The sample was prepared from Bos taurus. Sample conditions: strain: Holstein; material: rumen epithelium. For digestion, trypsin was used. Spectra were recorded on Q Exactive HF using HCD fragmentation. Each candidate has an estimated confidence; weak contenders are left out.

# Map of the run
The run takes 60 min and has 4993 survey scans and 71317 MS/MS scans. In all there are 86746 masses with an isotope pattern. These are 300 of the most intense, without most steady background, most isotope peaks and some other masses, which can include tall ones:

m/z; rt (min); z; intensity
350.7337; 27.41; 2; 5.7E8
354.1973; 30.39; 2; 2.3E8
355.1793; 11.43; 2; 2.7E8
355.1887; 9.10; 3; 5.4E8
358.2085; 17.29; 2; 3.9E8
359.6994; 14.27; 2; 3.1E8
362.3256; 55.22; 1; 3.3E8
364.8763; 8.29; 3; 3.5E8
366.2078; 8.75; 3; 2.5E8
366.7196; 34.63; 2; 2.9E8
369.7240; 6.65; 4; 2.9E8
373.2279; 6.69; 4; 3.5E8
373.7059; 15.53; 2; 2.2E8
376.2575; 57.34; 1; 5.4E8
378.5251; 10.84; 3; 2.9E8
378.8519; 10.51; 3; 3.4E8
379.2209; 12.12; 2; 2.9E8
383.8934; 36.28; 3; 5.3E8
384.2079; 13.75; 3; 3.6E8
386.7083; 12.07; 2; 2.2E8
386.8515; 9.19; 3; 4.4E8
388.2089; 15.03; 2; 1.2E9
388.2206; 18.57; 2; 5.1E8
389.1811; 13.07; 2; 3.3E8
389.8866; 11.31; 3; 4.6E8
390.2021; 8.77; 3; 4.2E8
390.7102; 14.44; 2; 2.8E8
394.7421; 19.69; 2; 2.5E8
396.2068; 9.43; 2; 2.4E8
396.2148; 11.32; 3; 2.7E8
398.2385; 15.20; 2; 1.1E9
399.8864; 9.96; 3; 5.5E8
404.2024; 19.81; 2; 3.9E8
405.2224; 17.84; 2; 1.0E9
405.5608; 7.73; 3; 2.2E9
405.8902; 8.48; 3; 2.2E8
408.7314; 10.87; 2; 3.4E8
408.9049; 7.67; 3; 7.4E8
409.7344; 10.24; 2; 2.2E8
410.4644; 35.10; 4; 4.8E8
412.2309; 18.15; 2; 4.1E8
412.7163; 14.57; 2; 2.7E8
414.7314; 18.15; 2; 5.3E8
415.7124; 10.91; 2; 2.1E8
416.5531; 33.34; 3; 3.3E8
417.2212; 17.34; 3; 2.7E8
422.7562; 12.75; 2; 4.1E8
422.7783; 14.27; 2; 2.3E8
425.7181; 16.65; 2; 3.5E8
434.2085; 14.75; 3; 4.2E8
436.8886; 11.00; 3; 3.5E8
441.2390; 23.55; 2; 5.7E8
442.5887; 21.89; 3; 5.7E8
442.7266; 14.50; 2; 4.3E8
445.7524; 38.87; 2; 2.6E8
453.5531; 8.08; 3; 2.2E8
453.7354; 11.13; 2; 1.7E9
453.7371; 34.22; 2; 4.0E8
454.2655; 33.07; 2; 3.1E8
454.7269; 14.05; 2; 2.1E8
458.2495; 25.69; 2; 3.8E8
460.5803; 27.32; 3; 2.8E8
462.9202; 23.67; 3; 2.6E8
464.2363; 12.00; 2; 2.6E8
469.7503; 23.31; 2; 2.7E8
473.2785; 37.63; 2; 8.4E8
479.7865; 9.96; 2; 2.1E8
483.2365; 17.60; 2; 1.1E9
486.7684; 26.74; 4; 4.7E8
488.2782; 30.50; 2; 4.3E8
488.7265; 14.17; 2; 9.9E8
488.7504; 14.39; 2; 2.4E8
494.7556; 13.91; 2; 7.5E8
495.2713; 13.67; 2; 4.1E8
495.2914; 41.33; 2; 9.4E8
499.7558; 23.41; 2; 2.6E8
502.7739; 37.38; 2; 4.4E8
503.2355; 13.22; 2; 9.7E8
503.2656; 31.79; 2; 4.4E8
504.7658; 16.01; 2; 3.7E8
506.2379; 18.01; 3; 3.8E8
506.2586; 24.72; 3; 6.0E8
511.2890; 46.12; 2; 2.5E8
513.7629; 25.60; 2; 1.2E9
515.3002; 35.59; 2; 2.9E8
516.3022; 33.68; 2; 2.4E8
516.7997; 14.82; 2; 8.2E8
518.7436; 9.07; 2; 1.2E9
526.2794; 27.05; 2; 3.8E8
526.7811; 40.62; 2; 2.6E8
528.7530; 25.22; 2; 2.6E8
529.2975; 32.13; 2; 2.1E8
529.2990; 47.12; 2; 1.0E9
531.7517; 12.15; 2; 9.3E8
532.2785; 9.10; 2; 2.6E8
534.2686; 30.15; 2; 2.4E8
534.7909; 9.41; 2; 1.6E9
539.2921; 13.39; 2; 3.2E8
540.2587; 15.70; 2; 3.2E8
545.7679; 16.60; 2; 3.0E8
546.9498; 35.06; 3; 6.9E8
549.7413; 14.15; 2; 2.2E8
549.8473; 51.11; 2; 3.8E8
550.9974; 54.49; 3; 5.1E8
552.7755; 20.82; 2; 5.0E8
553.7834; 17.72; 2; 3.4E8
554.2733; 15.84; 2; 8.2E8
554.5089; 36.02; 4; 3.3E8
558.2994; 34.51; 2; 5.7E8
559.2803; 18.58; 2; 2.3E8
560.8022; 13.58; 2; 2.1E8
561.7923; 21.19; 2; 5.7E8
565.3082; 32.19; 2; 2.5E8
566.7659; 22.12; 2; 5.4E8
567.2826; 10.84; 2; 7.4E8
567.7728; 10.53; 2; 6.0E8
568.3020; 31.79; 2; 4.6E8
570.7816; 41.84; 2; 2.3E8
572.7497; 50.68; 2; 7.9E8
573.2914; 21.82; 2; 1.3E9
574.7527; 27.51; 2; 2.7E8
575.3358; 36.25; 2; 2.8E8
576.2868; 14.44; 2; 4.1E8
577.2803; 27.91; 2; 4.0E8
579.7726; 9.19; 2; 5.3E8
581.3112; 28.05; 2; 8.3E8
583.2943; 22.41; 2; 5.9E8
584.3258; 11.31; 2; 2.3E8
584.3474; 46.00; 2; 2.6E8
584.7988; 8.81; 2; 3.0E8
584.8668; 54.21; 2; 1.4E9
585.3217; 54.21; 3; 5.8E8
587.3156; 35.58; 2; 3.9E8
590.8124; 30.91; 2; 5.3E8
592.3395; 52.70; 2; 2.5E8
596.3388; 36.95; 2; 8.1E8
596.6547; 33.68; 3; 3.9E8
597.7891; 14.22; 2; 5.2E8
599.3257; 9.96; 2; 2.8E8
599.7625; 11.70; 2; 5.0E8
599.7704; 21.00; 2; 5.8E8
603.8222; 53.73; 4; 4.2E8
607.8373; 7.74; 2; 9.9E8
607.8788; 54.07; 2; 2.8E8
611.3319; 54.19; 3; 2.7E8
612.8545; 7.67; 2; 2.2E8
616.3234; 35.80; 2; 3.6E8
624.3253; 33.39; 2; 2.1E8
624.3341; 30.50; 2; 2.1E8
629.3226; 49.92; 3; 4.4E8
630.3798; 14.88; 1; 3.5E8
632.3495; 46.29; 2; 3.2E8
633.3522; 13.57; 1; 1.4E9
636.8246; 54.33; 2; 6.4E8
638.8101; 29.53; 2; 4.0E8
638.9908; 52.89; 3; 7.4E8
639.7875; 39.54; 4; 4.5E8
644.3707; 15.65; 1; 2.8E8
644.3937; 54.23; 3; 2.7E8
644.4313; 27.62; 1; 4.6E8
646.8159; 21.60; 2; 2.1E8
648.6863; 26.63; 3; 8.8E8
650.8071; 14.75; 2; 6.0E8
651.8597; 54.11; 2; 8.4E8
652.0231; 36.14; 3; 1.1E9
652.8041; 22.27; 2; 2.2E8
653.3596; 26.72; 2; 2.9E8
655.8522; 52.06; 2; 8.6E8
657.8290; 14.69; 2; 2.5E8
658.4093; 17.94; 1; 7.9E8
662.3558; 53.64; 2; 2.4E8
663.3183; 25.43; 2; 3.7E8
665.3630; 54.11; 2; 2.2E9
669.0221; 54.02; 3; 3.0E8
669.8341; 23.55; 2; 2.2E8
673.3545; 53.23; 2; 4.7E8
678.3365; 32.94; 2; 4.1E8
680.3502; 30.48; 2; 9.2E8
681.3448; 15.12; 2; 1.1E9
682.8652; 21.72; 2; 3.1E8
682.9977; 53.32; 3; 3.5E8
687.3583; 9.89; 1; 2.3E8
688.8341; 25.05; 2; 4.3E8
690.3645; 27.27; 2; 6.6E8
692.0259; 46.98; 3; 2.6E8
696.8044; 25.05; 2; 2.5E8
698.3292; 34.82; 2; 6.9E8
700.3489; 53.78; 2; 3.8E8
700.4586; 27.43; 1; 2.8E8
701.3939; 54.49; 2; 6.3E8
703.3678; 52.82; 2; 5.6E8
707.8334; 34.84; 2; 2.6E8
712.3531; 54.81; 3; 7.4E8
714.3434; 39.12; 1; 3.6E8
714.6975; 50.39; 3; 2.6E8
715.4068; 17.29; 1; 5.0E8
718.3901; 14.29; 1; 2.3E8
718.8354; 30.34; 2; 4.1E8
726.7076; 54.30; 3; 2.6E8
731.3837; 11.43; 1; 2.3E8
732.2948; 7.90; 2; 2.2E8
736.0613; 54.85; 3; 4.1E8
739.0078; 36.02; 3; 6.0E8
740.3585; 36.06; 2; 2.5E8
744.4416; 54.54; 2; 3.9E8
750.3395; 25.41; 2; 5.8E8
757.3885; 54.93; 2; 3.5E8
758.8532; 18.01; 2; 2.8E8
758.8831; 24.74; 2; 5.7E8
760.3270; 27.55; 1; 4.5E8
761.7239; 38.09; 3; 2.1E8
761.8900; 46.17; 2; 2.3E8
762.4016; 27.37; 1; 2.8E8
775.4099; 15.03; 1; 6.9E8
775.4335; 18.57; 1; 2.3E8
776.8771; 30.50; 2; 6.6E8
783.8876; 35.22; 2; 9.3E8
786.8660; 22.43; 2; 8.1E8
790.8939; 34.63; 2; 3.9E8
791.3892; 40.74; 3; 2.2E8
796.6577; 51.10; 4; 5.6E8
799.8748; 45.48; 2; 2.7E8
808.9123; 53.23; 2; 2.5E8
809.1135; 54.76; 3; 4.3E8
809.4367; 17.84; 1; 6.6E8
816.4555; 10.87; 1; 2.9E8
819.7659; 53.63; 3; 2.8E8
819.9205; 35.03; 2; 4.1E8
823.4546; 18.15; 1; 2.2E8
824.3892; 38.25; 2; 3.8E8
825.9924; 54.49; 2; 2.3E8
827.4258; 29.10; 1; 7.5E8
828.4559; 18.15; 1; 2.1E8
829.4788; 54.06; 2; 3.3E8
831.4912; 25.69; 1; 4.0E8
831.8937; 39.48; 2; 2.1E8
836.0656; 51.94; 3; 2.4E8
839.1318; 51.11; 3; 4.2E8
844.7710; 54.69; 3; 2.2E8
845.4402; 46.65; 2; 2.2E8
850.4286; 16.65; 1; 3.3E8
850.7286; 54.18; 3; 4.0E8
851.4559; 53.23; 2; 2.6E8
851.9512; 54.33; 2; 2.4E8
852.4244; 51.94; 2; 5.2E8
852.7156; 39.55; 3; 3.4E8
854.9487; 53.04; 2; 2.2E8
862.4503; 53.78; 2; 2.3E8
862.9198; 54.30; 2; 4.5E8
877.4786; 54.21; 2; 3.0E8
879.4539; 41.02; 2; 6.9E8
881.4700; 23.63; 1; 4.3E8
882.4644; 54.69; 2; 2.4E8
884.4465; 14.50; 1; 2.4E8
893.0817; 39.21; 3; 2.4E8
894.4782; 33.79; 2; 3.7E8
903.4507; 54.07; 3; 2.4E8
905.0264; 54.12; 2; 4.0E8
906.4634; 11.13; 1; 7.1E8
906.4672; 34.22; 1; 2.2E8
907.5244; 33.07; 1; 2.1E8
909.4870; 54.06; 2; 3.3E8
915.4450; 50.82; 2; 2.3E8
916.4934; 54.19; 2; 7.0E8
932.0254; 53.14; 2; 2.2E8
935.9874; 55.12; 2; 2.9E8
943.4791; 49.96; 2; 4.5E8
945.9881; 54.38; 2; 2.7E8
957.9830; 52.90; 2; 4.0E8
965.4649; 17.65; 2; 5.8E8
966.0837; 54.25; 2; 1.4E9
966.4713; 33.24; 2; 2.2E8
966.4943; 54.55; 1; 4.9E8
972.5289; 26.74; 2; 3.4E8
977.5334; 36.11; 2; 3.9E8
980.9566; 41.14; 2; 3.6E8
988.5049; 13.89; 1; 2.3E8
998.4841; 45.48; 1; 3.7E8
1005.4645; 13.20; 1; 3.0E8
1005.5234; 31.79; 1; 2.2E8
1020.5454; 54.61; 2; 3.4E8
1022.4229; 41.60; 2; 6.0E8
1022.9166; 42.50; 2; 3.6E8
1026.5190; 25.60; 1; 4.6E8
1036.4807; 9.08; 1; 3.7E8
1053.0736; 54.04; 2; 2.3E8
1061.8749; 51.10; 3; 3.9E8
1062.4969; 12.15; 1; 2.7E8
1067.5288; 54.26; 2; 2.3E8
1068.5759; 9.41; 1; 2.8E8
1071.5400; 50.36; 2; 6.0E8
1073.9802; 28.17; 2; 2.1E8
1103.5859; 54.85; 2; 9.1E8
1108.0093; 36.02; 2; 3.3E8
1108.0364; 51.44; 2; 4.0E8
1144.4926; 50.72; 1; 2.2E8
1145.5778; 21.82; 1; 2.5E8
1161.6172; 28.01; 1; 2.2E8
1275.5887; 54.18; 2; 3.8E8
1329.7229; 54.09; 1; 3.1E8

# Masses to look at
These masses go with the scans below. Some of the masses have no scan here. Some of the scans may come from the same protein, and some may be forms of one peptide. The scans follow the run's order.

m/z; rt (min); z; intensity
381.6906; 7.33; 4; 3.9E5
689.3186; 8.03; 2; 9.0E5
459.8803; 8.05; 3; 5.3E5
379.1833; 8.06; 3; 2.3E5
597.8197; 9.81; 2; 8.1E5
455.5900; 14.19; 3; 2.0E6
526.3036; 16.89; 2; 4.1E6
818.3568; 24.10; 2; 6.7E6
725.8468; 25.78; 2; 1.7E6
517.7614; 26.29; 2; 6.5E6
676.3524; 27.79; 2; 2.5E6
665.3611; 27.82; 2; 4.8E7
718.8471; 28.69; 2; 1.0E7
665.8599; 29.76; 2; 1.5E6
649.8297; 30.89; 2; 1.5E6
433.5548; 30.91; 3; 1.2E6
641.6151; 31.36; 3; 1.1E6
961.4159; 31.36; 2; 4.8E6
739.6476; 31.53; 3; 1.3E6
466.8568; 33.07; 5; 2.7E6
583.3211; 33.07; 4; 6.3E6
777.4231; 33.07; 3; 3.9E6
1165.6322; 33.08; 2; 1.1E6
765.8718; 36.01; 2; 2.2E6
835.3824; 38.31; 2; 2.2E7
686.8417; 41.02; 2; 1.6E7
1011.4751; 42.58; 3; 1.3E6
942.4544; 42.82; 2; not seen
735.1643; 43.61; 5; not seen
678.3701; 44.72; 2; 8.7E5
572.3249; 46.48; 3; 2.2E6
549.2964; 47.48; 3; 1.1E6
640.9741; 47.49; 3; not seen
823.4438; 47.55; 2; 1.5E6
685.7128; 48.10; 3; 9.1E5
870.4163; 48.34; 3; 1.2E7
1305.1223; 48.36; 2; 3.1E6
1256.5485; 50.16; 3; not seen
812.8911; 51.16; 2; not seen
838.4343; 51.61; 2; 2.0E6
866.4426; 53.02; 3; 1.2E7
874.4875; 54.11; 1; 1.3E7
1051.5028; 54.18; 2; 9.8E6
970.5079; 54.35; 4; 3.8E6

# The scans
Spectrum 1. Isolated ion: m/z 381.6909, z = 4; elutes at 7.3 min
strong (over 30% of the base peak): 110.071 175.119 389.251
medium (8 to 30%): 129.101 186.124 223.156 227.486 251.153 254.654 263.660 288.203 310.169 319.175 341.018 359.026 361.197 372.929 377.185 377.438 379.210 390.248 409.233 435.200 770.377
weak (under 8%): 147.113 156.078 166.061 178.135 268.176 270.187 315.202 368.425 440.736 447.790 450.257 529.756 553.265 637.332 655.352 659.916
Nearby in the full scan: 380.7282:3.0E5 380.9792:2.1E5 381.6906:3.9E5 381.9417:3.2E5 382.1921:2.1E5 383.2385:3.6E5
Rank 1: HIQSC(cam)KDEHTLR 0.99
Peak assignments: 175.119 = y1, 288.203 = y2, 389.251 = y3, 263.660 = y4++, 655.352 = y5, 770.377 = y6, 529.756 = y8++, 251.153 = b2, 379.210 = b3, 435.200 = b7++, 186.124 = y3-H2O++, 254.654 = y4-H2O++, 319.175 = y5-H2O++, 440.736 = y7-H2O++, 361.197 = b3-H2O, 223.156 = a2, 377.185 = precursor-H2O++++, 110.071 = H immonium, 377.438 = precursor-H2O++++ 13C

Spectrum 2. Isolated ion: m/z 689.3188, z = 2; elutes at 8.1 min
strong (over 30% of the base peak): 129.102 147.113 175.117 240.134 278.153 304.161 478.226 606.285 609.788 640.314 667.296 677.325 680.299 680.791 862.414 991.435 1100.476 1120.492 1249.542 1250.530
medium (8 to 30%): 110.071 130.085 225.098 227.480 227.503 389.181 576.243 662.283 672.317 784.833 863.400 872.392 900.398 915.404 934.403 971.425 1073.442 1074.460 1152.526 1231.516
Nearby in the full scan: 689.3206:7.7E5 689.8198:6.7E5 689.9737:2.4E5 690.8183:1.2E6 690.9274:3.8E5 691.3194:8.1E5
Rank 1: KEEEGQAGAAEMK 0.99
Peak assignments: 147.113 = y1, 278.153 = y2, 478.226 = y4, 606.285 = y6, 677.325 = y7, 862.414 = y9, 991.435 = y10, 1120.492 = y11, 1249.542 = y12, 900.398 = b9, 971.425 = b10, 1100.476 = b11, 1231.516 = b12, 129.102 = y1-H2O, 130.085 = y1-NH3, 389.181 = y3-H2O, 240.134 = b2-H2O, 680.299 = precursor-H2O++, 680.791 = precursor-NH3++

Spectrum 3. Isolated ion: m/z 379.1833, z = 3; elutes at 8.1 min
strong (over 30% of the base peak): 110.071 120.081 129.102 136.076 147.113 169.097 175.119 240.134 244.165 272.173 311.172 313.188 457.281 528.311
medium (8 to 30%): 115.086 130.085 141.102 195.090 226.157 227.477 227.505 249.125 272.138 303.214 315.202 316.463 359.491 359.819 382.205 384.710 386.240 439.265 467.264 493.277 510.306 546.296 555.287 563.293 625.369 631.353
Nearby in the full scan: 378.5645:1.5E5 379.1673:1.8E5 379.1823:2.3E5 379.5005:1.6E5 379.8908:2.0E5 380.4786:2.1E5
Rank 1: no reliable match

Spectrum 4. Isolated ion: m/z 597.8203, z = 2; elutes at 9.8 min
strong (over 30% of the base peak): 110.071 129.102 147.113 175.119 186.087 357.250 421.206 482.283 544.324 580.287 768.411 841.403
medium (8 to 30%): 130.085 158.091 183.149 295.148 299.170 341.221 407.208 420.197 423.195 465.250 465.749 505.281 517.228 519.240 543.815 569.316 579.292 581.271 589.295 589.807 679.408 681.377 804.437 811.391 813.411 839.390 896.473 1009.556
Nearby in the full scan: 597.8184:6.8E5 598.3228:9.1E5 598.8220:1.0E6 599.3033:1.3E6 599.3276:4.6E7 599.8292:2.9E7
Rank 1: GQLQSHGIQAR 0.99
Peak assignments: 175.119 = y1, 544.324 = y5, 681.377 = y6, 768.411 = y7, 896.473 = y8, 1009.556 = y9, 505.281 = y9++, 569.316 = y10++, 186.087 = b2, 299.170 = b3, 158.091 = a2, 110.071 = H immonium

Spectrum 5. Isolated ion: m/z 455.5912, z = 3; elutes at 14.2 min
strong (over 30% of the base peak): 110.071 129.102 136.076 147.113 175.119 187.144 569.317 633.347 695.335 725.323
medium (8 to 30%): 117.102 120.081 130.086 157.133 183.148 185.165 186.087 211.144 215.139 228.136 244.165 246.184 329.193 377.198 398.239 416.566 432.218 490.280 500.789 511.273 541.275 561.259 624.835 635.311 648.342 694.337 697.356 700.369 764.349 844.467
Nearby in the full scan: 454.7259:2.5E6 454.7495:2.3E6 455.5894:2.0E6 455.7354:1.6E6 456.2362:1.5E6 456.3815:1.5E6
Rank 1: VQHRPSGLIMAR 0.99
Peak assignments: 175.119 = y1, 377.198 = y3, 490.280 = y4, 844.467 = y8, 500.789 = y9++, 569.317 = y10++, 633.347 = y11++, 228.136 = b2, 624.835 = y11-NH3++, 110.071 = H immonium

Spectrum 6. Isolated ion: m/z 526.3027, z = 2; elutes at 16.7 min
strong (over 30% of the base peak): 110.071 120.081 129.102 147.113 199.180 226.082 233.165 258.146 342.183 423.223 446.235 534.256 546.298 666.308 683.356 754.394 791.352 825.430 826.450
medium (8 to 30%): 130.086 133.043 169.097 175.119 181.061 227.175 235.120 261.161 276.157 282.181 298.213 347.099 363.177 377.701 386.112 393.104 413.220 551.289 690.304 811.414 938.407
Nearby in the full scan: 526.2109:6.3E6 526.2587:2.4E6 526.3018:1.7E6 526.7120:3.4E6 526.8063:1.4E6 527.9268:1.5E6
Rank 1: no reliable match

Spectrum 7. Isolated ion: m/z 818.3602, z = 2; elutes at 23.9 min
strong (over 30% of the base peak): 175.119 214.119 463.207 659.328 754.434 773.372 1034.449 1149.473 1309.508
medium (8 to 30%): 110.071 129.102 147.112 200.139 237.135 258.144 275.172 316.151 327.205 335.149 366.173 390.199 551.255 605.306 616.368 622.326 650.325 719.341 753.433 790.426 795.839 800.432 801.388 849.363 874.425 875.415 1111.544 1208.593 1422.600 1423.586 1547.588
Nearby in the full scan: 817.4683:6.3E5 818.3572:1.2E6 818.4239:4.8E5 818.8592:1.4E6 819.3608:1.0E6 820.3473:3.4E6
Rank 1: VNLC(cam)DC(cam)TNPVQC(cam)R 0.99
Peak assignments: 175.119 = y1, 335.149 = y2, 463.207 = y3, 659.328 = y5, 773.372 = y6, 874.425 = y7, 1034.449 = y8, 1149.473 = y9, 1309.508 = y10, 1422.600 = y11, 214.119 = b2, 327.205 = b3

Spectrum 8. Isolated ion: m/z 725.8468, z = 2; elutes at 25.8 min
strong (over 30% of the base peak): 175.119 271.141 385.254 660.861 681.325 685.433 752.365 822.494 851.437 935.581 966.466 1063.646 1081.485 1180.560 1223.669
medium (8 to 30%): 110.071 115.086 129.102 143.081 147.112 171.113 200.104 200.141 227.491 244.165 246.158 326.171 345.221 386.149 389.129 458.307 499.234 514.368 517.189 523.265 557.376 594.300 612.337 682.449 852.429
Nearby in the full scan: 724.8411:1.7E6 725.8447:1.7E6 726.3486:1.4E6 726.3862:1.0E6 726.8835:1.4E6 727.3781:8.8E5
Rank 1: AAQVDDVASASNFR 0.99
Peak assignments: 175.119 = y1, 523.265 = y4, 594.300 = y5, 681.325 = y6, 752.365 = y7, 851.437 = y8, 966.466 = y9, 1081.485 = y10, 1180.560 = y11, 143.081 = b2, 271.141 = b3, 115.086 = a2, 171.113 = int(VA), 200.104 = int(AQ)

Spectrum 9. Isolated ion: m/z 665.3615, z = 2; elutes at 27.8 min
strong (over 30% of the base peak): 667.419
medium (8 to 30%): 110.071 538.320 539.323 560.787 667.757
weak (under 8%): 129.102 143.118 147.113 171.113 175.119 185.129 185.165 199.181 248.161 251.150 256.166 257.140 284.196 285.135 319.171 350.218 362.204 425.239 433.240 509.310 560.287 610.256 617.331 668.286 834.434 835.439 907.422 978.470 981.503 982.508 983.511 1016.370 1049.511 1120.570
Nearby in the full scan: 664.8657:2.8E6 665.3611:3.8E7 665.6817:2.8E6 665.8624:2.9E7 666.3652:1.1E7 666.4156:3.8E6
Rank 1: VLHFSEIAANTK 0.90
Peak assignments: 147.113 = y1, 248.161 = y2, 362.204 = y3, 433.240 = y4, 350.218 = b3, 129.102 = y1-H2O, 185.165 = a2, 110.071 = H immonium

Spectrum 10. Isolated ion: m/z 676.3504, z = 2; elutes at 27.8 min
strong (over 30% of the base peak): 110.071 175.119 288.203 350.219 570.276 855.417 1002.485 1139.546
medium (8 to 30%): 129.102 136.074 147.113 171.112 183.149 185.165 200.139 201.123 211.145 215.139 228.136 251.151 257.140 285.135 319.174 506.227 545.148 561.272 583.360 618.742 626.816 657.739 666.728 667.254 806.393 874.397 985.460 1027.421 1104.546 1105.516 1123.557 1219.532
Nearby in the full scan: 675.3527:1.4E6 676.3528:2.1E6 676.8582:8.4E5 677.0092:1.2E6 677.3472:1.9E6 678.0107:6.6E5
Rank 1: VLHFSEIAANTK plus a sodium ion in place of a proton (+21.982 Da), site not determined 0.90
Peak assignments: 147.113 = y1, 855.417 = y8, 1002.485 = y9, 1139.546 = y10, 570.276 = y10++, 626.816 = y11++, 350.219 = b3, 1104.546 = b10, 129.102 = y1-H2O, 985.460 = y9-NH3, 561.272 = y10-H2O++, 185.165 = a2, 251.151 = int(LH), 257.140 = int(HF-CO), 285.135 = int(HF), 110.071 = H immonium

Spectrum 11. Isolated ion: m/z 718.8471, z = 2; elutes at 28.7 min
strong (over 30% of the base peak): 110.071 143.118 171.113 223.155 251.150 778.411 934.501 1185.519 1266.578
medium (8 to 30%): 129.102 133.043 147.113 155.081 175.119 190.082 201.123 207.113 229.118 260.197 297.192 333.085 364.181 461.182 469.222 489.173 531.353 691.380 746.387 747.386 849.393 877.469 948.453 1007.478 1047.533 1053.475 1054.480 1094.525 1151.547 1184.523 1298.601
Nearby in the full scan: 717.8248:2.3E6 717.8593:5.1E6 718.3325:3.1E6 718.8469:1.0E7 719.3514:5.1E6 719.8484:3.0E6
Rank 1: AVN(deam)GC(cam)GVSC(cam)SALLK 0.99
Peak assignments: 147.113 = y1, 260.197 = y2, 531.353 = y5, 691.380 = y6, 778.411 = y7, 877.469 = y8, 934.501 = y9, 1094.525 = y10, 1151.547 = y11, 1266.578 = y12, 171.113 = b2, 129.102 = y1-H2O, 143.118 = a2, 333.085 = int(N(deam)GC(cam)), 133.043 = C(cam) immonium

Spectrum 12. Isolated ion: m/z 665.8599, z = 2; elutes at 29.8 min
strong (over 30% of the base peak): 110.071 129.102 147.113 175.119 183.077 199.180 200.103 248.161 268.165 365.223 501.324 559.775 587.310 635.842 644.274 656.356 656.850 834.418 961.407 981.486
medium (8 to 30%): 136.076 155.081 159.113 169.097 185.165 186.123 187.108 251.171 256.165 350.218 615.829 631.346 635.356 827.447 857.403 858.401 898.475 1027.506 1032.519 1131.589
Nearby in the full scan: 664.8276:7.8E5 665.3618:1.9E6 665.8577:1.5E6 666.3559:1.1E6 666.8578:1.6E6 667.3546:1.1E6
Rank 1: VLHFSEIAAN(deam)TK 0.45
Peak assignments: 147.113 = y1, 248.161 = y2, 834.418 = y8, 981.486 = y9, 559.775 = y10++, 350.218 = b3, 129.102 = y1-H2O, 185.165 = a2, 656.850 = precursor-H2O++, 256.165 = int(IAA), 110.071 = H immonium

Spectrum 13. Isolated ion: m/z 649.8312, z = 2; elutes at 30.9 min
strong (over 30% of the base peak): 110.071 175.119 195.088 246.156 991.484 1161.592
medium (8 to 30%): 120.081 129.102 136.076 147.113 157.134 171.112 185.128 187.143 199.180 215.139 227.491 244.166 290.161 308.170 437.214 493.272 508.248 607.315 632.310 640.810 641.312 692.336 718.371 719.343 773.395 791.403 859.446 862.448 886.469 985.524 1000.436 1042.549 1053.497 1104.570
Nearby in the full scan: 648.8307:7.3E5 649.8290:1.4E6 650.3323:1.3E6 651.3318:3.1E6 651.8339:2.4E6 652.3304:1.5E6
Rank 1: HGLEAVSIMDAR 0.99
Peak assignments: 175.119 = y1, 246.156 = y2, 692.336 = y6, 791.403 = y7, 862.448 = y8, 991.484 = y9, 1104.570 = y10, 1161.592 = y11, 195.088 = b2, 308.170 = b3, 437.214 = b4, 508.248 = b5, 607.315 = b6, 1053.497 = b10, 773.395 = y7-H2O, 290.161 = b3-H2O, 641.312 = precursor-NH3++, 171.112 = int(GL), 110.071 = H immonium

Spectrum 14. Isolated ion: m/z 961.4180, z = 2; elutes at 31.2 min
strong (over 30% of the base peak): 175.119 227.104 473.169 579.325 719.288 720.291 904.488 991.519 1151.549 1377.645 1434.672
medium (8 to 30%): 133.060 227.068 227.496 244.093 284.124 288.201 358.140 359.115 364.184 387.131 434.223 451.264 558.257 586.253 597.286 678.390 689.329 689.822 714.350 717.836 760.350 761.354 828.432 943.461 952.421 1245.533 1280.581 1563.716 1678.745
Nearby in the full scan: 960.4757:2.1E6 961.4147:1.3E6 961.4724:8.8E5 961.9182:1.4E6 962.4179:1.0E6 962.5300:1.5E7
Rank 1: DQDEGPEC(cam)SPEVQYIR 0.99
Peak assignments: 175.119 = y1, 288.201 = y2, 451.264 = y3, 579.325 = y4, 678.390 = y5, 904.488 = y7, 991.519 = y8, 1151.549 = y9, 1280.581 = y10, 1377.645 = y11, 689.329 = y11++, 1434.672 = y12, 717.836 = y12++, 1563.716 = y13, 1678.745 = y14, 244.093 = b2, 359.115 = b3, 227.068 = b2-NH3, 952.421 = precursor-H2O++, 227.104 = int(PE), 284.124 = int(EGP), 387.131 = int(PEC(cam))

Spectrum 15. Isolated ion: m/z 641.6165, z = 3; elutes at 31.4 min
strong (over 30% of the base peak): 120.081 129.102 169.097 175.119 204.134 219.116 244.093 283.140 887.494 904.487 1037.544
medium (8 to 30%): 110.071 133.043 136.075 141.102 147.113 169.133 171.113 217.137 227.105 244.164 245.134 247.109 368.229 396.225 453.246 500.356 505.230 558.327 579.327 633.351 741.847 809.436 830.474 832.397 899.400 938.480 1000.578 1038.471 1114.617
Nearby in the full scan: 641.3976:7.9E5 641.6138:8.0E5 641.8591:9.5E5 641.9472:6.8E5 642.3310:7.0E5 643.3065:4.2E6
Rank 1: DQDEGPEC(cam)SPEVQYIR picked at isotope +1 0.80
Peak assignments: 175.119 = y1, 579.327 = y4, 904.487 = y7, 244.093 = b2, 133.043 = C(cam) immonium, 136.075 = Y immonium

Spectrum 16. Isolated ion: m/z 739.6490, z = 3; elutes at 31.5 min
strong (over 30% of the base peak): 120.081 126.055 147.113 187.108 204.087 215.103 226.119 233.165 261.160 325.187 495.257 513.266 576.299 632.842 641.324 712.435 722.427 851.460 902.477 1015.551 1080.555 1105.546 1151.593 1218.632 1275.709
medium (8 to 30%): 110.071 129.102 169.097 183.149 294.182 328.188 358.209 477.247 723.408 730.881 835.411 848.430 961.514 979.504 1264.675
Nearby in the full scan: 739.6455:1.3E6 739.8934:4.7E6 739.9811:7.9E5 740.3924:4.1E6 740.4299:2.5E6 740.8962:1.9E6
Rank 1: GFNHPC(cam)GC(cam)FC(cam)EPLPGEPNK 0.90
Peak assignments: 147.113 = y1, 261.160 = y2, 358.209 = y3, 641.324 = y6, 851.460 = y8, 129.102 = y1-H2O, 110.071 = H immonium, 120.081 = F immonium
Probable second peptide in the scan: DVIATDKEEIAFK (2+), giving 215.103 = b2, 294.182 = y2, 328.188 = b3, 979.504 = y8, 1080.555 = y9, 1151.593 = y10, 1264.675 = y11

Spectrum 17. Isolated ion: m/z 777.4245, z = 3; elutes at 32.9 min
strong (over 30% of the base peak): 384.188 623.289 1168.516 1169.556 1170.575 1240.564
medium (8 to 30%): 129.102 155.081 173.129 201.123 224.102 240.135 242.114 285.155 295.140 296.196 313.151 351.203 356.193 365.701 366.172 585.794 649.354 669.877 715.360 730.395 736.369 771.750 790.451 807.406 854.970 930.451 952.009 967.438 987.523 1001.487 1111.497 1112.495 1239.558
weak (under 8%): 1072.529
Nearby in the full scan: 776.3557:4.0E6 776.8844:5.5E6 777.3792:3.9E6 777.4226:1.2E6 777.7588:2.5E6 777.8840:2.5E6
Rank 1: KLDAGHELQPLAIVDQRPSSR 0.90
Peak assignments: 730.395 = y6, 365.701 = y6++, 669.877 = y12++, 790.451 = y14++, 854.970 = y15++, 952.009 = y17++, 987.523 = y18++, 771.750 = precursor-NH3+++
Probable second peptide in the scan: ISIAGGSC(cam)AIGGGYGGR (2+), giving 201.123 = b2, 623.289 = y7, 736.369 = y8, 807.406 = y9, 967.438 = y10, 1111.497 = y12, 1168.516 = y13, 1239.558 = y14

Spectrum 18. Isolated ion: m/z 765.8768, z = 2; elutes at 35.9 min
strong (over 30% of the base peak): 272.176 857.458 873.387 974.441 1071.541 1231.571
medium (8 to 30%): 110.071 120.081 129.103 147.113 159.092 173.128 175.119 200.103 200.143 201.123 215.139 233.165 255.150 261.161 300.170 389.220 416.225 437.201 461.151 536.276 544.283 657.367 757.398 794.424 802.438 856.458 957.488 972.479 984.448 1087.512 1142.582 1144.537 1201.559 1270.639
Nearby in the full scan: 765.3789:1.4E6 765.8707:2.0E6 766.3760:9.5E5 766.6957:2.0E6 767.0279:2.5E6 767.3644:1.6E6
Rank 1: WLSGLTPEQSC(cam)PR 0.99
Peak assignments: 175.119 = y1, 272.176 = y2, 873.387 = y7, 437.201 = y7++, 974.441 = y8, 1087.512 = y9, 1144.537 = y10, 1231.571 = y11, 300.170 = b2, 255.150 = y2-NH3, 159.092 = W immonium

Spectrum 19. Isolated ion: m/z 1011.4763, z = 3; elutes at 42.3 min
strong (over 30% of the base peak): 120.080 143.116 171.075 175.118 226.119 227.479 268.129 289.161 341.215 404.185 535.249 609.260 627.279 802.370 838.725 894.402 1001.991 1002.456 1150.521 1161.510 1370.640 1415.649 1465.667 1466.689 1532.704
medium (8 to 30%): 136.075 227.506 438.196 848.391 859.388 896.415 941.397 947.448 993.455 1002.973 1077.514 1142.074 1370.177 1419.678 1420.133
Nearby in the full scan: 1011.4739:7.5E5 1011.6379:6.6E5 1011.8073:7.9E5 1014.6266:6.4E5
Rank 1: unidentified

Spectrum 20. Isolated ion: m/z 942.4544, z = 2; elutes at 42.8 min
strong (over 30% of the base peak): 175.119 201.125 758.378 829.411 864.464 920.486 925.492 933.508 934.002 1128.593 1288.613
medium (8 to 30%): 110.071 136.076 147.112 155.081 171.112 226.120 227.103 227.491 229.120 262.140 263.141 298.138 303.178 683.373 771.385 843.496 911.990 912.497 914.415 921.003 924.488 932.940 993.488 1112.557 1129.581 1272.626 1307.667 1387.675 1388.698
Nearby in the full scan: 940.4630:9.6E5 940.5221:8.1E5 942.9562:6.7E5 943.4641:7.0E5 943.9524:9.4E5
Rank 1: VGEGPGVC(cam)WLAPEQTAGR 0.90
Peak assignments: 175.119 = y1, 303.178 = y3, 758.378 = y7, 829.411 = y8, 1128.593 = y10, 1288.613 = y11, 1387.675 = y12, 771.385 = y14++, 924.488 = y9-H2O, 925.492 = y9-NH3, 298.138 = int(APE)

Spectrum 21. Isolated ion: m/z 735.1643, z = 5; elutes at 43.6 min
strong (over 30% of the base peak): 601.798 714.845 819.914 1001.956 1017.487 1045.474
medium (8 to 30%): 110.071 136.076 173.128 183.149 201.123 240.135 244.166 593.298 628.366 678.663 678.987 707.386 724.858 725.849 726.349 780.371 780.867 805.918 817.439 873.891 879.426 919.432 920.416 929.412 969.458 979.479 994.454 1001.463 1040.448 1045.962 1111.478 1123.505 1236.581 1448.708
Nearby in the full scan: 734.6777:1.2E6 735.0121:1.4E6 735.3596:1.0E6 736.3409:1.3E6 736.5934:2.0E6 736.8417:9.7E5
Rank 1: GRPEPGRPEPEPEPLPVC(cam)TQPFSHYGQALC(cam)LR 0.60
Peak assignments: 817.439 = y7, 1448.708 = y12, 724.858 = y12++, 919.432 = y15++, 1017.487 = y17++, 678.663 = y17+++, 601.798 = b11++, 714.845 = b13++, 819.914 = b15++, 780.371 = y13-NH3++, 110.071 = H immonium, 136.076 = Y immonium, 780.867 = y13-NH3++ 13C

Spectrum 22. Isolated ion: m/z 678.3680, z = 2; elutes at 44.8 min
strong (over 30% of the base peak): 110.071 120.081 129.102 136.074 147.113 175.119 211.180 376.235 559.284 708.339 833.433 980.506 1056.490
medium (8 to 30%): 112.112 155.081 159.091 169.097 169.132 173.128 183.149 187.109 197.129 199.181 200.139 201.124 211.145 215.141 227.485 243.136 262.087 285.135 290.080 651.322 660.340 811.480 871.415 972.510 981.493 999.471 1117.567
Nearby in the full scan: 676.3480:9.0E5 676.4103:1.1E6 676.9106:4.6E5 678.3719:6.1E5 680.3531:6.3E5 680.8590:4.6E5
Rank 1: (+26)-VLHFSEIAANTK 0.30
Peak assignments: 147.113 = y1, 833.433 = y8, 980.506 = y9, 1117.567 = y10, 559.284 = y10++, 376.235 = b3, 129.102 = y1-H2O, 211.180 = a2, 110.071 = H immonium, 120.081 = F immonium

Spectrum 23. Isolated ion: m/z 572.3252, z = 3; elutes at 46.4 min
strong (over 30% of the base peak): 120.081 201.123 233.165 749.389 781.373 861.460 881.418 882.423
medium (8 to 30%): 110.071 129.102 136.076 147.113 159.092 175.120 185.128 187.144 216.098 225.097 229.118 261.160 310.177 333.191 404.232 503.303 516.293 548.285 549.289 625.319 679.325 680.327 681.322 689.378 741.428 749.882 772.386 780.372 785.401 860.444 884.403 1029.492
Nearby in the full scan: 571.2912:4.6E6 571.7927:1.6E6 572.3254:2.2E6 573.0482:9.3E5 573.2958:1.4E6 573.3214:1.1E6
Rank 1: KIVSQQGITAWVAWK 0.50; alternatively KIVSQQGLTAWVAWK 0.50
Peak assignments under the best match: 147.113 = y1, 333.191 = y2, 404.232 = y3, 503.303 = y4, 689.378 = y5, 861.460 = y7, 516.293 = y9++, 741.428 = b7, 129.102 = y1-H2O, 159.092 = W immonium

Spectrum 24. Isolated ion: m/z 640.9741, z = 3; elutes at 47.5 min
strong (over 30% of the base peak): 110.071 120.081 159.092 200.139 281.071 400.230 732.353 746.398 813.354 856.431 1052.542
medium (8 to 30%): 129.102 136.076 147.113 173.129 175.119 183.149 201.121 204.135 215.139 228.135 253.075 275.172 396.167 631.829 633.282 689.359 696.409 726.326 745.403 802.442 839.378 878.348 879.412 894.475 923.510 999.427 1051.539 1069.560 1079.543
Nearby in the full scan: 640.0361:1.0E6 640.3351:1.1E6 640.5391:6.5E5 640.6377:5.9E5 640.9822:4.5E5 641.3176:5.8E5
Rank 1: RPTVIEC(cam)WFVEDAGGGK 0.85
Peak assignments: 147.113 = y1, 204.135 = y2, 633.282 = y7, 732.353 = y8, 879.412 = y9, 696.409 = b6, 856.431 = b7, 129.102 = y1-H2O, 120.081 = F immonium, 159.092 = W immonium

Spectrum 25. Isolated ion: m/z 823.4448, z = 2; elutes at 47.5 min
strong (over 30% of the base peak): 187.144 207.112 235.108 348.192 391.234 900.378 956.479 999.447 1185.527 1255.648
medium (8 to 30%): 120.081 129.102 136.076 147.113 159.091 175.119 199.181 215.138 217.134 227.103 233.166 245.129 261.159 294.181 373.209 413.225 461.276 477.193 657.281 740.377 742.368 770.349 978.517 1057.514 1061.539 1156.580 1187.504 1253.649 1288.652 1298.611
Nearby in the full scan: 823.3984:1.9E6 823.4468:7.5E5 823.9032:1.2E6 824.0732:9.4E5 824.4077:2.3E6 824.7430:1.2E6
Rank 1: KAQDEGLLSDVVPFK 0.90
Peak assignments: 147.113 = y1, 294.181 = y2, 391.234 = y3, 742.368 = b7, 1057.514 = b10, 1156.580 = b11, 1255.648 = b12, 129.102 = y1-H2O, 120.081 = F immonium

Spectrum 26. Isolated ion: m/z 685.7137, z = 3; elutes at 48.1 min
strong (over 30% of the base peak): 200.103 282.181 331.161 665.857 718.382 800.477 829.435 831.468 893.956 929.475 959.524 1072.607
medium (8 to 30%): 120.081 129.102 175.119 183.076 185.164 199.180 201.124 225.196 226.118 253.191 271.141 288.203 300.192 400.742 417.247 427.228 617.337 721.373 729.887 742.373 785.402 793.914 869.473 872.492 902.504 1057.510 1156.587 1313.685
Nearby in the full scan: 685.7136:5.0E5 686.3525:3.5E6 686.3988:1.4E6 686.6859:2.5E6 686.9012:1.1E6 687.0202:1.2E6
Relative to scan 25, this peptide measures about 409.24 Da heavier. Shared peaks include that scan's b7, b10 and b11. Moved by the same mass: scan 25's y3 to 800.477 (y7 here).
Rank 1: KAQDEGLLSDVVPFKVPGR 0.90
Peak assignments: 175.119 = y1, 800.477 = y7, 400.742 = y7++, 742.373 = b7, 1057.510 = b10, 1156.587 = b11, 120.081 = F immonium
Probable second peptide in the scan: LSVLGAITSVQQR (2+), giving 201.124 = b2, 300.192 = b3, 617.337 = y5, 718.382 = y6, 831.468 = y7, 902.504 = y8, 959.524 = y9, 1072.607 = y10

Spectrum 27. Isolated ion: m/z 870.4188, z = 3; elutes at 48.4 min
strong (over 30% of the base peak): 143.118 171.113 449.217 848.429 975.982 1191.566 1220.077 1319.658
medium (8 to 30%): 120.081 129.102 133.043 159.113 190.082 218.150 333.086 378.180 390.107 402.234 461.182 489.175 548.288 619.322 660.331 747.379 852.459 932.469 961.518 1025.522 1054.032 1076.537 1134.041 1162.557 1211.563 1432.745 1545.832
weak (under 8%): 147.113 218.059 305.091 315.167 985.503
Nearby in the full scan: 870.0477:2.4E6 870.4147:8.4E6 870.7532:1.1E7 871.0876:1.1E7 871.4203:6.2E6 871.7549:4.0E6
Relative to scan 11, this peptide measures about 1172.55 Da heavier. The peaks in common include that scan's b2 and y1. Moved by the same mass: scan 11's y2 to 1432.745 (y13 here).
Rank 1: AVN(deam)GC(cam)GVSC(cam)SALLKDDITQAVAC(cam)AK 0.95
Peak assignments: 147.113 = y1, 218.150 = y2, 378.180 = y3, 449.217 = y4, 548.288 = y5, 619.322 = y6, 747.379 = y7, 848.429 = y8, 961.518 = y9, 1076.537 = y10, 1191.566 = y11, 1319.658 = y12, 660.331 = y12++, 1432.745 = y13, 1545.832 = y14, 852.459 = y16++, 932.469 = y17++, 975.982 = y18++, 1025.522 = y19++, 1054.032 = y20++, 1134.041 = y21++, 1162.557 = y22++, 1220.077 = y23++, 171.113 = b2, 129.102 = y1-H2O, 1211.563 = y23-NH3++, 143.118 = a2, 218.059 = int(GC(cam)), 333.086 = int(N(deam)GC(cam)), 390.107 = int(N(deam)GC(cam)G), 133.043 = C(cam) immonium

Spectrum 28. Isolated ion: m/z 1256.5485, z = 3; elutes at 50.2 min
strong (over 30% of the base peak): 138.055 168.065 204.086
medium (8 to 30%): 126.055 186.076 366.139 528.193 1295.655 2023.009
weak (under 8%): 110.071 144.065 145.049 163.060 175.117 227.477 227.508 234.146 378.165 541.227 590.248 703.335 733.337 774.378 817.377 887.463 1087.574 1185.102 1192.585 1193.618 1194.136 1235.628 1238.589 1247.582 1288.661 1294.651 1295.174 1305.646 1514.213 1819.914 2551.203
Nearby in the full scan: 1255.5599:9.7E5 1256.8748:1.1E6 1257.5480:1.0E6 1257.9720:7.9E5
Rank 1: NDLYN(HexNAc4Hex7)ITVLAIDQDGR picked at isotope +1 0.90
Peak assignments: 175.117 = y1, 590.248 = y5, 703.335 = y6, 774.378 = y7, 887.463 = y8, 1087.574 = y10, 817.377 = b7-NH3, 138.055 = oxonium HexNAc fragment, 144.065 = oxonium HexNAc fragment, 168.065 = oxonium HexNAc-2H2O, 186.076 = oxonium HexNAc-H2O, 204.086 = oxonium HexNAc, 366.139 = oxonium HexHexNAc, 528.193 = oxonium Hex2HexNAc, 1819.914 = Y0, 2023.009 = Y1

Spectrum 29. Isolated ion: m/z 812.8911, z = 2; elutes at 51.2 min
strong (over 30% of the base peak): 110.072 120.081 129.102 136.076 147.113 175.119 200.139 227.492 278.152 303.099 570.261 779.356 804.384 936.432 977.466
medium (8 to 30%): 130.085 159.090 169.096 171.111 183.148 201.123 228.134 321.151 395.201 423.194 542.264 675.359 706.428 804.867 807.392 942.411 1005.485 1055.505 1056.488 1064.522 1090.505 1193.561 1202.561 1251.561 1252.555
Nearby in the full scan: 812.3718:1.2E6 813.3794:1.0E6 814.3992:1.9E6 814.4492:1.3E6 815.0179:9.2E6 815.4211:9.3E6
Rank 1: GLDHFLYGLSDEMK 0.99
Peak assignments: 147.113 = y1, 278.152 = y2, 779.356 = y7, 942.411 = y8, 1055.505 = y9, 1202.561 = y10, 171.111 = b2, 423.194 = b4, 570.261 = b5, 129.102 = y1-H2O, 130.085 = y1-NH3, 395.201 = a4, 542.264 = a5, 110.072 = H immonium, 120.081 = F immonium, 136.076 = Y immonium

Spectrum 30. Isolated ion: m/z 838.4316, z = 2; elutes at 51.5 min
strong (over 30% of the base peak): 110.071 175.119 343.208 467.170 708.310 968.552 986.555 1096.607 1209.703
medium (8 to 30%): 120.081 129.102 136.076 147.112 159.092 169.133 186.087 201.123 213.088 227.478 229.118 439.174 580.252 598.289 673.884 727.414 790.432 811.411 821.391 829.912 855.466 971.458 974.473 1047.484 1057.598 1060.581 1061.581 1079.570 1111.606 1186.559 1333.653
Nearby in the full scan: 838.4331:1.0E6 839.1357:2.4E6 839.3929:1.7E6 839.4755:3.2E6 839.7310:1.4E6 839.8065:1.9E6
Rank 1: C(pyrocam)SVHLQLQGLVDPAR 0.70
Peak assignments: 175.119 = y1, 343.208 = y3, 727.414 = y7, 855.466 = y8, 968.552 = y9, 1096.607 = y10, 1209.703 = y11, 673.884 = y12++, 467.170 = b4, 580.252 = b5, 708.310 = b6, 821.391 = b7, 1333.653 = b12, 1079.570 = y10-NH3, 439.174 = a4, 829.912 = precursor-NH3++, 186.087 = int(QG), 213.088 = int(DP), 110.071 = H immonium

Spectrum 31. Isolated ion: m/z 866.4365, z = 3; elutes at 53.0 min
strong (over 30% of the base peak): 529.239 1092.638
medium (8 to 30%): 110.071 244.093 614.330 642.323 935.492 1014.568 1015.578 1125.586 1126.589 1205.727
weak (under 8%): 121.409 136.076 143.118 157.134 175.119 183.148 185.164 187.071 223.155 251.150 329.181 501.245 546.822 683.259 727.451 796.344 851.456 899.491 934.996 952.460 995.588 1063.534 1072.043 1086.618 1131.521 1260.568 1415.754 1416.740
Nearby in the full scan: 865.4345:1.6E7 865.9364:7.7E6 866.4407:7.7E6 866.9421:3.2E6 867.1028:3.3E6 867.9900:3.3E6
Rank 1: GEGIVN(deam)GTPEQVWDC(cam)VKPLAGTLR 0.70
Peak assignments: 175.119 = y1, 727.451 = y7, 1415.754 = y12, 934.996 = y16++, 187.071 = b2, 244.093 = b3

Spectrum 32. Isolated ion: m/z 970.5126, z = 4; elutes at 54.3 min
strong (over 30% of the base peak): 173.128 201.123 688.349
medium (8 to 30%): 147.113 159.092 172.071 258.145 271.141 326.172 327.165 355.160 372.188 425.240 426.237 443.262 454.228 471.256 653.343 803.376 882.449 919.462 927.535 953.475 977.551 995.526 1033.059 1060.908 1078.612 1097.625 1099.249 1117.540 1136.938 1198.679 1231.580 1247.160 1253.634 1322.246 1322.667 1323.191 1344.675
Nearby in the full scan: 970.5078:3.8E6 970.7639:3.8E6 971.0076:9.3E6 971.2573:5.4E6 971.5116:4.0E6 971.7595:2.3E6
Rank 1: SLGNVIDPLDVIHGVTLQGLHDQLLNSNLDPSEVEK 0.90
Peak assignments: 147.113 = y1, 688.349 = y6, 803.376 = y7, 1117.540 = y10, 1231.580 = y11, 1344.675 = y12, 919.462 = y16++, 1253.634 = y23++, 1060.908 = y29+++, 1099.249 = y30+++, 1136.938 = y31+++, 201.123 = b2, 258.145 = b3, 372.188 = b4, 471.256 = b5, 355.160 = b4-NH3, 454.228 = b5-NH3, 173.128 = a2, 443.262 = a5, 172.071 = int(GN), 271.141 = int(GNV), 326.172 = int(IDP), 425.240 = int(VIDP)

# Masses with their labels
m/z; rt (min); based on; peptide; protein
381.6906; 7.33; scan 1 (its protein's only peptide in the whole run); HIQSC(cam)KDEHTLR; MYO9B (rests on one peptide)
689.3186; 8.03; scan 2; KEEEGQAGAAEMK; CDK5RAP3
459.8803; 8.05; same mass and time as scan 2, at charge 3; KEEEGQAGAAEMK; CDK5RAP3
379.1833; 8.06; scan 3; no label; -
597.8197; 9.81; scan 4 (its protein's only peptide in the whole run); GQLQSHGIQAR; RBM10 (rests on one peptide)
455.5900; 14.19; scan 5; VQHRPSGLIMAR; a variant or close relative of MAP2K1
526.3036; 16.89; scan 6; no label; -
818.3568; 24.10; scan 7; VNLC(cam)DC(cam)TNPVQC(cam)R; DSC3
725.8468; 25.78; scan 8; AAQVDDVASASNFR; AP-B
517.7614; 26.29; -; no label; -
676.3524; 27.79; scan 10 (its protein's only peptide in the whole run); VLHFSEIAANTK with a sodium ion in place of a proton (+21.982 Da) (unlocalised); Serpin domain-containing protein (E1B8B5) (rests on one peptide)
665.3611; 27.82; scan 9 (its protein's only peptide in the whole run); VLHFSEIAANTK; Serpin domain-containing protein (E1B8B5) (rests on one peptide)
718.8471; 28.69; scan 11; AVN(deam)GC(cam)GVSC(cam)SALLK; Lysozyme C, tracheal isozyme (Q27996)
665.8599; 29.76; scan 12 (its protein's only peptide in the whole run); VLHFSEIAAN(deam)TK (only a guess); Serpin domain-containing protein (E1B8B5), if the peptide is right (rests on one peptide)
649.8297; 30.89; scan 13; HGLEAVSIMDAR; VARS1
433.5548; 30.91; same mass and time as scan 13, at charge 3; HGLEAVSIMDAR; VARS1
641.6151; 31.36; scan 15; DQDEGPEC(cam)SPEVQYIR picked at isotope +1 (uncertain); DSC3, if the peptide is right
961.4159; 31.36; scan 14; DQDEGPEC(cam)SPEVQYIR; DSC3
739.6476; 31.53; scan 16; GFNHPC(cam)GC(cam)FC(cam)EPLPGEPNK; STARD5
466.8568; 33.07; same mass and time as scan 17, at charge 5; KLDAGHELQPLAIVDQRPSSR; GJA1
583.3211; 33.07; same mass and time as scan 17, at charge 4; KLDAGHELQPLAIVDQRPSSR; GJA1
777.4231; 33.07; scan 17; KLDAGHELQPLAIVDQRPSSR; GJA1
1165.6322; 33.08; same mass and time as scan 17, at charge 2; KLDAGHELQPLAIVDQRPSSR; GJA1
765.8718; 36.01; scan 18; WLSGLTPEQSC(cam)PR; TAPBP
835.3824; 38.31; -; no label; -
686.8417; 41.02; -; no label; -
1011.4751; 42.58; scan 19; no label; -
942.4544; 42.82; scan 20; VGEGPGVC(cam)WLAPEQTAGR; AP-B
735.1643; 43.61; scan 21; GRPEPGRPEPEPEPLPVC(cam)TQPFSHYGQALC(cam)LR (uncertain); AP-B, if the peptide is right
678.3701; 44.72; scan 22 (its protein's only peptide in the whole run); (+26)-VLHFSEIAANTK (only a guess); Serpin domain-containing protein (E1B8B5), if the peptide is right (rests on one peptide)
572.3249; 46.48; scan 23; KIVSQQGITAWVAWK (I or L uncertain); Lysozyme C, tracheal isozyme (Q27996)
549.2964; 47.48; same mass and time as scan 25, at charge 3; KAQDEGLLSDVVPFK; HADHB
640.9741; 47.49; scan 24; RPTVIEC(cam)WFVEDAGGGK; TAPBP
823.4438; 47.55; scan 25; KAQDEGLLSDVVPFK; HADHB
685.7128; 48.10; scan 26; KAQDEGLLSDVVPFKVPGR; HADHB
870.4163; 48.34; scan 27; AVN(deam)GC(cam)GVSC(cam)SALLKDDITQAVAC(cam)AK; Lysozyme C, tracheal isozyme (Q27996)
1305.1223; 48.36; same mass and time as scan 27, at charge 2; AVN(deam)GC(cam)GVSC(cam)SALLKDDITQAVAC(cam)AK; Lysozyme C, tracheal isozyme (Q27996)
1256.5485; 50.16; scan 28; NDLYN(HexNAc4Hex7)ITVLAIDQDGR picked at isotope +1; DSC3
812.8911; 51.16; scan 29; GLDHFLYGLSDEMK; PITRM1
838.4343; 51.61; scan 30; C(pyrocam)SVHLQLQGLVDPAR (uncertain); VARS1, if the peptide is right
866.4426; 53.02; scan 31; GEGIVN(deam)GTPEQVWDC(cam)VKPLAGTLR (uncertain); STARD5, if the peptide is right
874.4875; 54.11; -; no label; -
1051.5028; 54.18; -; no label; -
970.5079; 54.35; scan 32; SLGNVIDPLDVIHGVTLQGLHDQLLNSNLDPSEVEK; VARS1

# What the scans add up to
- Scans 7, 14 and 28: 3 peptides of Desmocollin-3 (DSC3, Q28060). These scans cover residues 464-479, 542-557 and 666-678 of its 896 residues. Scan 15 may belong here too.
- Scans 8 and 20: 2 peptides of Aminopeptidase B (AP-B, A2T1U6). These scans cover residues 15-28 and 142-159 of its 648 residues. Scan 21 may belong here too.
- Scans 11, 23 and 27: 3 peptides of Lysozyme C, tracheal isozyme (Q27996). These scans cover residues 91-130 of its 147 residues.
- Scans 13 and 32: 2 peptides of Valine--tRNA ligase (VARS1, E1BLV6). These scans cover residues 608-619 and 867-902 of its 1265 residues. Scan 30 may belong here too.
- Scans 18 and 24: 2 peptides of TAP binding protein (TAPBP, A0AAA9SIH1). These scans cover residues 21-37 and 105-117 of its 494 residues.
- Scans 25 and 26: 2 peptides of Trifunctional enzyme subunit beta, mitochondrial (HADHB, O46629). These scans cover residues 255-273 of its 475 residues.